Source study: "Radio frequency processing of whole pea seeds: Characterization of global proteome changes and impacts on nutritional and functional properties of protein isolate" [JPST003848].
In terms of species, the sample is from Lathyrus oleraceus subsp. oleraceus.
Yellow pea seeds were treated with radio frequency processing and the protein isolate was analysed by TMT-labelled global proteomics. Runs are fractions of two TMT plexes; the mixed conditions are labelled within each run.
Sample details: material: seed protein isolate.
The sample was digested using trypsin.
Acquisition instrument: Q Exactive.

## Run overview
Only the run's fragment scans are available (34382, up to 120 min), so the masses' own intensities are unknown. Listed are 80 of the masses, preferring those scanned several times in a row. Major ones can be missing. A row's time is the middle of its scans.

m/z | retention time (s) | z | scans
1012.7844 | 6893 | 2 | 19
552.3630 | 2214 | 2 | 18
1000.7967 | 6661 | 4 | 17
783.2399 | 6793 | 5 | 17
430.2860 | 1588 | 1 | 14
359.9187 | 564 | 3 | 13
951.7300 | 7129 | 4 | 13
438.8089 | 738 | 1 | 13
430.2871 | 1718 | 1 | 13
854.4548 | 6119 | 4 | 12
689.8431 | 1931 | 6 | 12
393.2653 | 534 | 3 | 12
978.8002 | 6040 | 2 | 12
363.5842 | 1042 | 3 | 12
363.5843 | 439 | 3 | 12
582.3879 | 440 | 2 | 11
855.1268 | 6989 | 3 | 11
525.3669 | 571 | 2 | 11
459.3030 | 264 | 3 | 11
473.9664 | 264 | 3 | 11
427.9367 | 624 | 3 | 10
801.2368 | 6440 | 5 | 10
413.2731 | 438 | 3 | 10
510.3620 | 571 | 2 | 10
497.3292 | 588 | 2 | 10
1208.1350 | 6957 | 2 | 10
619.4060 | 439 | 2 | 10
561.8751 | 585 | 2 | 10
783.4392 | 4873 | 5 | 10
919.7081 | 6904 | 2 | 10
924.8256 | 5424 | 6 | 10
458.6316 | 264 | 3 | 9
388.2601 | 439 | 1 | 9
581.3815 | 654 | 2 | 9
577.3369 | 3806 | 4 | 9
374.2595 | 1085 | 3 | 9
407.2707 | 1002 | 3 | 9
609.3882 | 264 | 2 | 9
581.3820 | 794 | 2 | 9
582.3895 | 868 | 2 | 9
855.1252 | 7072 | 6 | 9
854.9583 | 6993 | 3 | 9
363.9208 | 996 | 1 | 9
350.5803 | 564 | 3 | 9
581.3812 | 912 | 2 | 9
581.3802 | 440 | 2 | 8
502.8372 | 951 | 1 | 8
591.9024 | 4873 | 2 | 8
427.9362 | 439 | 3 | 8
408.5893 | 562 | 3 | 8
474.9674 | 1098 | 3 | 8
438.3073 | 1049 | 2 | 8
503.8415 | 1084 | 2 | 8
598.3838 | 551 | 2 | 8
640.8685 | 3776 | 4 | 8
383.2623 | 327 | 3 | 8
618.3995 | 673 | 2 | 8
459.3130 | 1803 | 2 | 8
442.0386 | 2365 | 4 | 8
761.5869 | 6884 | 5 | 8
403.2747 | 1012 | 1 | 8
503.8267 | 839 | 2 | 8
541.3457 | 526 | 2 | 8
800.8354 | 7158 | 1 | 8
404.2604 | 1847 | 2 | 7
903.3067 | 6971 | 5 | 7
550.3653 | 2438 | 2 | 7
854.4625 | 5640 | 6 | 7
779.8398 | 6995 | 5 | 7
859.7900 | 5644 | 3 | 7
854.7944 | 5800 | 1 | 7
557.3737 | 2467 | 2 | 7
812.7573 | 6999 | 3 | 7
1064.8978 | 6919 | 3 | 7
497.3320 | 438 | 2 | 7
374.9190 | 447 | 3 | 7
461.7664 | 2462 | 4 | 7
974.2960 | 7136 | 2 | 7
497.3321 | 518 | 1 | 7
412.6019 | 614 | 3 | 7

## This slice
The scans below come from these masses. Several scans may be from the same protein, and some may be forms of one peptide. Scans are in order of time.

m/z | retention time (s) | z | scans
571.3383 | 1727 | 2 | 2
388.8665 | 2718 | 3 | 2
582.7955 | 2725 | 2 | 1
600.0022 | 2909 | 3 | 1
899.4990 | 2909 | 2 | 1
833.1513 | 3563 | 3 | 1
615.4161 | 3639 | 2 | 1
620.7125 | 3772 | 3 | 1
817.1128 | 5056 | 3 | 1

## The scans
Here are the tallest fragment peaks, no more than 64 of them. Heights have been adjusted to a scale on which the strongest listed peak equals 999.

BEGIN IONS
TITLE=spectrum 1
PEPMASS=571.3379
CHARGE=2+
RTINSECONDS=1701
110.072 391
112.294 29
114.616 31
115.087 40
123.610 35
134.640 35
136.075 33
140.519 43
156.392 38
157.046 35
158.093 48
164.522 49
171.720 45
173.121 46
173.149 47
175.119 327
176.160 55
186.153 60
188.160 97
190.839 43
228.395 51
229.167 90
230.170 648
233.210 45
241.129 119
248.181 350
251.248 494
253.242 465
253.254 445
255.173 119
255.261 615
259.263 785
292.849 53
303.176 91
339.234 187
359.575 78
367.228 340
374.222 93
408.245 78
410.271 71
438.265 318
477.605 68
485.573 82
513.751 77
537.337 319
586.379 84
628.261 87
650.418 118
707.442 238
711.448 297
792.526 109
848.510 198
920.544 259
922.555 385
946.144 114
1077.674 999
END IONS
Peak labels: [(175.12, "y1 +R"), (303.18, "y5^2"), (367.23, "b1 +[TMT6plex]-H"), (438.27, "b2 +A"), (537.34, "b3 +V"), (650.42, "b4 +L"), (707.44, "b5 +G"), (158.09, "y1-NH3"), (711.45, "y7-CH4SO"), (339.23, "a1"), (410.27, "a2"), (110.07, "imm. H"), (230.17, "tag ion")]
Candidate: [TMT6plex]-HAVLGLM[Oxidation]R
Confidence: 0.85
Runners-up: [TMT6plex]-HAVIGLM[Oxidation]R (prob. 0.15)
Mass alone cannot separate the I and L versions.
Source protein: Short-chain alcohol dehydrogenase (KIW84_012208, A0A9D5BH61)

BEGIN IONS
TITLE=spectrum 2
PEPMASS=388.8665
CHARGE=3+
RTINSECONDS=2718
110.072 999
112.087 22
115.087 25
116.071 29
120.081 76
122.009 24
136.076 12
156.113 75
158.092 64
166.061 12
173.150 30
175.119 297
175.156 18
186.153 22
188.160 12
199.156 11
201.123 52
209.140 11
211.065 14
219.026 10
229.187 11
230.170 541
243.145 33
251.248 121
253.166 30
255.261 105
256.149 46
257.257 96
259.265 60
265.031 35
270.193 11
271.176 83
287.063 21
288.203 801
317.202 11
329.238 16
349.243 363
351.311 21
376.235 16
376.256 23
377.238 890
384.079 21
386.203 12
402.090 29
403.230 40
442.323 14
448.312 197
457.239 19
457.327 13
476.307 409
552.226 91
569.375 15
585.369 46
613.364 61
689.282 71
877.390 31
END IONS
Peak labels: [(175.12, "y1 +R"), (288.20, "y2 +I"), (403.23, "y3 +D"), (552.23, "y4 +C[+45.9877]"), (689.28, "y5 +H"), (377.24, "b1 +[+229.1629]-F"), (476.31, "b2 +V"), (613.36, "b3 +H"), (877.39, "b5 +C[+45.9877]D"), (158.09, "y1-NH3"), (270.19, "y2-H2O"), (271.18, "y2-NH3"), (386.20, "y3-NH3"), (349.24, "a1"), (448.31, "a2"), (585.37, "a3"), (265.03, "internal C[+45.9877]D"), (287.06, "internal HC[+45.9877]"), (402.09, "internal HC[+45.9877]D"), (110.07, "imm. H"), (112.09, "imm. R-NH3"), (120.08, "imm. F"), (230.17, "tag ion")]
Candidate: [+229.1629]-FVHC[+45.9877]DIR
Confidence: 0.90
Source protein: Short-chain alcohol dehydrogenase (KIW84_012208, A0A9D5BH61)

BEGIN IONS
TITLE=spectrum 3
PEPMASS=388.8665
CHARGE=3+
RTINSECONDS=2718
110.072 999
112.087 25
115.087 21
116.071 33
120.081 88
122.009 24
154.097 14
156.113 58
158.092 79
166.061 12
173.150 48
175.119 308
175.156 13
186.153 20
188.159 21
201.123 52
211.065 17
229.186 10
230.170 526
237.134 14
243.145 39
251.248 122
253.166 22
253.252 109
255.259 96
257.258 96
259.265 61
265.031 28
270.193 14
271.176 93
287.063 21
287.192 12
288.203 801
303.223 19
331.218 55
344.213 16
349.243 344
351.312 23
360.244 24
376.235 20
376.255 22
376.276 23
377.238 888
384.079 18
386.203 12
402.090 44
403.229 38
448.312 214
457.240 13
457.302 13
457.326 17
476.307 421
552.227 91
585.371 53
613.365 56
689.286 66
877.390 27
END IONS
Same precursor as scan 2 and at about the same time. The peaks in common include that scan's b2, b3, b5, y1, y2, y3, y4 and y5.
Peak labels: [(175.12, "y1 +R"), (288.20, "y2 +I"), (403.23, "y3 +D"), (552.23, "y4 +C[+45.9877]"), (689.29, "y5 +H"), (377.24, "b1 +[+229.1629]-F"), (476.31, "b2 +V"), (613.37, "b3 +H"), (877.39, "b5 +C[+45.9877]D"), (158.09, "y1-NH3"), (270.19, "y2-H2O"), (271.18, "y2-NH3"), (386.20, "y3-NH3"), (349.24, "a1"), (448.31, "a2"), (585.37, "a3"), (237.13, "internal VH"), (265.03, "internal C[+45.9877]D"), (287.06, "internal HC[+45.9877]"), (402.09, "internal HC[+45.9877]D"), (110.07, "imm. H"), (112.09, "imm. R-NH3"), (120.08, "imm. F"), (230.17, "tag ion")]
Candidate: [+229.1629]-FVHC[+45.9877]DIR
Confidence: 0.90
Source protein: Short-chain alcohol dehydrogenase (KIW84_012208, A0A9D5BH61)

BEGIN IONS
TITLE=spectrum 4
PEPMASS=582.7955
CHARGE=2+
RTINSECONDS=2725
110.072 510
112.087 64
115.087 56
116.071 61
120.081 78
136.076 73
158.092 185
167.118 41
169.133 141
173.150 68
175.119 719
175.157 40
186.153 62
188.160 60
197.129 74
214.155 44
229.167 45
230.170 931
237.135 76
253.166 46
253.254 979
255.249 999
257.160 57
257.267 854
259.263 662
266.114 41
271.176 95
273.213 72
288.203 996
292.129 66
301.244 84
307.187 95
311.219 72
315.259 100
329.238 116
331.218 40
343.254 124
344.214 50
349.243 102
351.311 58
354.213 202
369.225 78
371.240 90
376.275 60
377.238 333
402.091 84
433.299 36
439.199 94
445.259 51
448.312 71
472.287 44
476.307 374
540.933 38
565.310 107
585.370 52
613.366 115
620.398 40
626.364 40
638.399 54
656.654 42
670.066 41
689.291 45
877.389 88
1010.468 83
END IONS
Same neutral mass as scan 2, at another charge and at about the same time. Recurring here: scan 2's b1, b2, b3, b5, y1, y2 and y5.
Peak labels: [(175.12, "y1 +R"), (288.20, "y2 +I"), (689.29, "y5 +HC[+45.9877]D"), (377.24, "b1 +[+229.1629]-F"), (476.31, "b2 +V"), (613.37, "b3 +H"), (877.39, "b5 +C[+45.9877]D"), (439.20, "b5^2"), (158.09, "y1-NH3"), (271.18, "y2-NH3"), (349.24, "a1"), (448.31, "a2"), (585.37, "a3"), (402.09, "internal HC[+45.9877]D"), (110.07, "imm. H"), (112.09, "imm. R-NH3"), (120.08, "imm. F"), (230.17, "tag ion")]
Candidate: [+229.1629]-FVHC[+45.9877]DIR
Confidence: 0.90
Source protein: Short-chain alcohol dehydrogenase (KIW84_012208, A0A9D5BH61)

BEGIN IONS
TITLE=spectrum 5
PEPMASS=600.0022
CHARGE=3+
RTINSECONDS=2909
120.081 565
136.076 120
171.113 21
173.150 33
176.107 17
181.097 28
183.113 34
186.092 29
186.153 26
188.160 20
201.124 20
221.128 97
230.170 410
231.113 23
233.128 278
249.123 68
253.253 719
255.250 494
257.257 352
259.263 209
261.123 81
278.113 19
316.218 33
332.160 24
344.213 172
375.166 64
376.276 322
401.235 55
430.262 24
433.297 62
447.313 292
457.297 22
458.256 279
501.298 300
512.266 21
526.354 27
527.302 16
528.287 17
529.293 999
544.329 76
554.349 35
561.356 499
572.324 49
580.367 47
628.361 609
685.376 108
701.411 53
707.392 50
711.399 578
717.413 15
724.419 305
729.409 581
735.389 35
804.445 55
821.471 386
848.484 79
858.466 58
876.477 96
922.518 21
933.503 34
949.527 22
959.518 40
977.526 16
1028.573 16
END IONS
Peak labels: [(376.28, "y1 +K[TMT6plex]"), (447.31, "y2 +A"), (561.36, "y3 +N"), (724.42, "y4 +Y"), (821.47, "y5 +P"), (922.52, "y6 +T"), (344.21, "b1 +[TMT6plex]-N"), (401.24, "b2 +G"), (458.26, "b3 +G"), (529.29, "b4 +A"), (628.36, "b5 +V"), (729.41, "b6 +T"), (876.48, "b7 +F"), (977.53, "b8 +T"), (544.33, "y3-NH3"), (707.39, "y4-NH3"), (804.45, "y5-NH3"), (512.27, "b4-NH3"), (711.40, "b6-H2O"), (858.47, "b7-H2O"), (959.52, "b8-H2O"), (316.22, "a1"), (430.26, "a3"), (501.30, "a4"), (701.41, "a6"), (848.48, "a7"), (949.53, "a8"), (171.11, "internal AV"), (183.11, "internal VT-H2O"), (201.12, "internal VT"), (221.13, "internal TF-CO"), (231.11, "internal TF-H2O"), (233.13, "internal PY-CO"), (249.12, "internal TF"), (261.12, "internal PY"), (278.11, "internal YN"), (375.17, "internal PYN"), (120.08, "imm. F"), (136.08, "imm. Y"), (230.17, "tag ion")]
Candidate: [TMT6plex]-NGGAVTFTPYNAK[TMT6plex]
Confidence: 0.99
Source protein: Uncharacterized protein (KIW84_013360, A0A9D5BK51)

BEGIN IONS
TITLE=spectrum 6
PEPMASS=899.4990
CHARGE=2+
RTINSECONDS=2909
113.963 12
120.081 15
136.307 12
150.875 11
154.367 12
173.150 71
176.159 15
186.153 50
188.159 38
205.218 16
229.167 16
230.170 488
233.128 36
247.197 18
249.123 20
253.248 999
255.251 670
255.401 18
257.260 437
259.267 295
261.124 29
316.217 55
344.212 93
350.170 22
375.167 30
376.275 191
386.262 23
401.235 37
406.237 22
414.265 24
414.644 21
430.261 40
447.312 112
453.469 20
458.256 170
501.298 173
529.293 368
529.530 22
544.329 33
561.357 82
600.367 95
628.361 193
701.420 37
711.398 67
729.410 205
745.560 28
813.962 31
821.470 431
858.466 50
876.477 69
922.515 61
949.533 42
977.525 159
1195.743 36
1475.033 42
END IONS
Same neutral mass as scan 5, in a different charge state and at about the same time. Recurring here: that scan's b6, b7, b8, y1, y2, y3, y5 and y6.
Peak labels: [(376.28, "y1 +K[TMT6plex]"), (447.31, "y2 +A"), (561.36, "y3 +N"), (821.47, "y5 +PY"), (922.52, "y6 +T"), (344.21, "b1 +[TMT6plex]-N"), (401.24, "b2 +G"), (458.26, "b3 +G"), (529.29, "b4 +A"), (628.36, "b5 +V"), (729.41, "b6 +T"), (876.48, "b7 +F"), (977.53, "b8 +T"), (544.33, "y3-NH3"), (711.40, "b6-H2O"), (858.47, "b7-H2O"), (316.22, "a1"), (430.26, "a3"), (501.30, "a4"), (600.37, "a5"), (949.53, "a8"), (350.17, "internal TFT"), (375.17, "internal PYN"), (120.08, "imm. F"), (230.17, "tag ion")]
Candidate: [TMT6plex]-NGGAVTFTPYNAK[TMT6plex]
Confidence: 0.99
Source protein: Uncharacterized protein (KIW84_013360, A0A9D5BK51)

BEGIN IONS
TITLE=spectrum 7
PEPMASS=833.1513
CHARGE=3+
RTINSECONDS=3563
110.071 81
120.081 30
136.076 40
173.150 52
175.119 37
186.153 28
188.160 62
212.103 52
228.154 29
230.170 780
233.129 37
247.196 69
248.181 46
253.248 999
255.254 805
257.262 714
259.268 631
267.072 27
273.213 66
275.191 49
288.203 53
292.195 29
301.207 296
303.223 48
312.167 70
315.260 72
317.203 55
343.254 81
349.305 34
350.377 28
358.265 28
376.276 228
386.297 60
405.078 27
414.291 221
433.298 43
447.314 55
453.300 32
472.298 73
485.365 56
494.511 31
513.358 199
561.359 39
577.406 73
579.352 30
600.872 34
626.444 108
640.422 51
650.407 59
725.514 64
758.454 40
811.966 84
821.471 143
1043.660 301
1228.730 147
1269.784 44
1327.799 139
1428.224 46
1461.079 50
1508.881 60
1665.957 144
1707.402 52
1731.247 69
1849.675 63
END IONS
Relative to scan 5, the neutral mass is about 699.45 Da heavier. The peaks in common include scan 5's y1, y2, y3 and y5. Shifted by that mass: that scan's b1 to 1043.66 (b5 here), b4 to 1228.73 (b8 here), b5 to 1327.80 (b9 here).
Peak labels: [(376.28, "y1 +K[TMT6plex]"), (447.31, "y2 +A"), (561.36, "y3 +N"), (821.47, "y5 +PY"), (343.25, "b1 +[TMT6plex]-L"), (472.30, "b2 +E"), (1043.66, "b5 +VK[TMT6plex]N[Deamidated]"), (579.35, "b7^2 +GG"), (1228.73, "b8 +A"), (1327.80, "b9 +V"), (358.27, "y1-H2O"), (315.26, "a1"), (120.08, "imm. F"), (136.08, "imm. Y"), (230.17, "tag ion")]
Candidate: [TMT6plex]-LEVK[TMT6plex]N[Deamidated]GGAVTFTPYNAK[TMT6plex]
Confidence: 0.98
Source protein: Uncharacterized protein (KIW84_013360, A0A9D5BK51)

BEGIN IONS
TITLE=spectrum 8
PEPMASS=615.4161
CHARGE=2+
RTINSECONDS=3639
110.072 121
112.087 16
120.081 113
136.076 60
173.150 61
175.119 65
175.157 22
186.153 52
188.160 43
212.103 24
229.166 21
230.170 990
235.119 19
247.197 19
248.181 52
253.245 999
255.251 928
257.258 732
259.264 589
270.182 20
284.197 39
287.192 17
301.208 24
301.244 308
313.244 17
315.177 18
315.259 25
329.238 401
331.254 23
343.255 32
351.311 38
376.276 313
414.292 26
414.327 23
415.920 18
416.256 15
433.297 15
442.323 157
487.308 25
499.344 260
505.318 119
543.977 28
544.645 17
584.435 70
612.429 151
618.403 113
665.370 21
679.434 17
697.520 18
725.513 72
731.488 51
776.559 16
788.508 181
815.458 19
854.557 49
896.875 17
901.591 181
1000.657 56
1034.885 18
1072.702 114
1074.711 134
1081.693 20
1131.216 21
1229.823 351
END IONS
Peak labels: [(376.28, "y1 +K[TMT6plex]"), (505.32, "y2 +E"), (618.40, "y3 +L"), (731.49, "y4 +I"), (788.51, "y5 +G"), (901.59, "y6 +I"), (329.24, "b1 +[TMT6plex]-V"), (442.32, "b2 +I"), (499.34, "b3 +G"), (612.43, "b4 +I"), (725.51, "b5 +L"), (854.56, "b6 +E"), (487.31, "y2-H2O"), (301.24, "a1"), (414.33, "a2"), (584.44, "a4"), (697.52, "a5"), (1229.82, "precursor"), (284.20, "internal IGI"), (230.17, "tag ion")]
Candidate: [TMT6plex]-VIGILEK[TMT6plex]
Confidence: 0.25
Runners-up: [TMT6plex]-VLGLLEK[TMT6plex] (prob. 0.25); [TMT6plex]-VLGLIEK[TMT6plex] (prob. 0.25); [TMT6plex]-VLGILEK[TMT6plex] (prob. 0.25)
Mass alone cannot separate the I and L versions.
Source protein: Uncharacterized protein (KIW84_063267, A0A9D5A9E9)

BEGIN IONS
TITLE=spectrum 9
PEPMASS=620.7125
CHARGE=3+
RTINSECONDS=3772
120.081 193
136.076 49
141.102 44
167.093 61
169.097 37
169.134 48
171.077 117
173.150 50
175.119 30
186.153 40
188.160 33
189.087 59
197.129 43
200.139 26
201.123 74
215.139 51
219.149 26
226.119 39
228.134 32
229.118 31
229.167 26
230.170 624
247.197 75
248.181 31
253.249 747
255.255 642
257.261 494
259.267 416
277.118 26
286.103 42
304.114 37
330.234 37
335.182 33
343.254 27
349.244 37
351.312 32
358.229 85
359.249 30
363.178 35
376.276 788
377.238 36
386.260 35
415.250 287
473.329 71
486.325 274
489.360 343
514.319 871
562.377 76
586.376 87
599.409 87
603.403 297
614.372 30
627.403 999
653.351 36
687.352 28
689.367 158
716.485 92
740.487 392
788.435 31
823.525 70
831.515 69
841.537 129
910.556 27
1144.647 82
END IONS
Peak labels: [(376.28, "y1 +K[TMT6plex]"), (489.36, "y2 +I"), (603.40, "y3 +N"), (716.49, "y4 +L"), (831.52, "y5 +D"), (358.23, "b1 +[TMT6plex]-Q"), (415.25, "b2 +G"), (514.32, "b3 +V"), (627.40, "b4 +I"), (740.49, "b5 +L"), (841.54, "b6 +T"), (1144.65, "b9 +STD"), (359.25, "y1-NH3"), (586.38, "y3-NH3"), (823.53, "b6-H2O"), (910.56, "b7-H2O"), (330.23, "a1"), (486.33, "a3"), (599.41, "a4"), (171.08, "internal TS-H2O"), (189.09, "internal TS"), (197.13, "internal LT-H2O"), (200.14, "internal LN-CO"), (201.12, "internal DL-CO"), (215.14, "internal LT"), (228.13, "internal LN"), (229.12, "internal DL"), (286.10, "internal STD-H2O"), (304.11, "internal STD"), (230.17, "tag ion")]
Candidate: [TMT6plex]-QGVILTSTDLNIK[TMT6plex]
Confidence: 0.99
Source protein: Uncharacterized protein (KIW84_013360, A0A9D5BK51)

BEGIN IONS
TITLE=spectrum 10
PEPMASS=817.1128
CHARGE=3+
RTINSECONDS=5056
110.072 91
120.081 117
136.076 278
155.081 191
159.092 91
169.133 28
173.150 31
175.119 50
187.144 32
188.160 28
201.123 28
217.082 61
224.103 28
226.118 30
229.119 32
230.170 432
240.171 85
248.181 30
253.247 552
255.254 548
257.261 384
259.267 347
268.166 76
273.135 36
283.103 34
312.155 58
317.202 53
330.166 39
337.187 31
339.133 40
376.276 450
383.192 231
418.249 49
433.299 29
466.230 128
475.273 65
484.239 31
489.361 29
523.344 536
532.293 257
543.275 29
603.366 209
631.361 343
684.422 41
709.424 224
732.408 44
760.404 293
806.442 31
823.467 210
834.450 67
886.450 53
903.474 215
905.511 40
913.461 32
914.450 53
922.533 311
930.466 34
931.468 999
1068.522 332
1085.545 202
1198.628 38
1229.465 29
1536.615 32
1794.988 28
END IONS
Peak labels: [(376.28, "y1 +K[TMT6plex]"), (523.34, "y2 +F"), (709.42, "y3 +W"), (823.47, "y4 +N"), (922.53, "y5 +V"), (317.20, "b1 +[TMT6plex]-S"), (418.25, "b2 +T"), (475.27, "b3 +G"), (532.29, "b4 +G"), (631.36, "b5 +V"), (760.40, "b6 +E"), (931.47, "b8 +GN"), (1085.55, "b10 +PG"), (1198.63, "b11 +I"), (806.44, "y4-NH3"), (905.51, "y5-NH3"), (913.46, "b8-H2O"), (914.45, "b8-NH3"), (1068.52, "b10-NH3"), (603.37, "a5"), (732.41, "a6"), (903.47, "a8"), (155.08, "internal PG"), (201.12, "internal VE-CO"), (217.08, "internal DT"), (229.12, "internal VE"), (268.17, "internal PGI"), (312.16, "internal IDT-H2O"), (330.17, "internal IDT"), (383.19, "internal PGID"), (484.24, "internal PGIDT"), (120.08, "imm. F"), (159.09, "imm. W"), (230.17, "tag ion")]
Candidate: [TMT6plex]-STGGVEGNPGIDTIVNWFK[TMT6plex]
Confidence: 0.99
Source protein: Uncharacterized protein (KIW84_013360, A0A9D5BK51)

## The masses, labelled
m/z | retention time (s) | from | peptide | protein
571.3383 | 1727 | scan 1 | [TMT6plex]-HAVLGLM[Oxidation]R | Short-chain alcohol dehydrogenase (A0A9D5BH61)
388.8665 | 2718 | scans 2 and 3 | [+229.1629]-FVHC[+45.9877]DIR | Short-chain alcohol dehydrogenase (A0A9D5BH61)
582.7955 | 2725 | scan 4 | [+229.1629]-FVHC[+45.9877]DIR | Short-chain alcohol dehydrogenase (A0A9D5BH61)
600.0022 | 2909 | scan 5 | [TMT6plex]-NGGAVTFTPYNAK[TMT6plex] | Uncharacterized protein (A0A9D5BK51)
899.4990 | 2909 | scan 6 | [TMT6plex]-NGGAVTFTPYNAK[TMT6plex] | Uncharacterized protein (A0A9D5BK51)
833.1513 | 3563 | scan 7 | [TMT6plex]-LEVK[TMT6plex]N[Deamidated]GGAVTFTPYNAK[TMT6plex] | Uncharacterized protein (A0A9D5BK51)
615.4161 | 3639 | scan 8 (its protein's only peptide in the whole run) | [TMT6plex]-VIGILEK[TMT6plex] (I or L uncertain) | Uncharacterized protein (A0A9D5A9E9) (rests on one peptide)
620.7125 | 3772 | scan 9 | [TMT6plex]-QGVILTSTDLNIK[TMT6plex] | Uncharacterized protein (A0A9D5BK51)
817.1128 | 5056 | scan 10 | [TMT6plex]-STGGVEGNPGIDTIVNWFK[TMT6plex] | Uncharacterized protein (A0A9D5BK51)

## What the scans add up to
- Scans 1, 2, 3 and 4: 2 peptides of Short-chain alcohol dehydrogenase (KIW84_012208, A0A9D5BH61). These scans cover residues 67-73 and 171-178 of its 268 residues.
- Scans 5, 6, 7, 9 and 10: 4 peptides of Uncharacterized protein (KIW84_013360, A0A9D5BK51). These scans cover residues 77-106 and 133-151 of its 205 residues.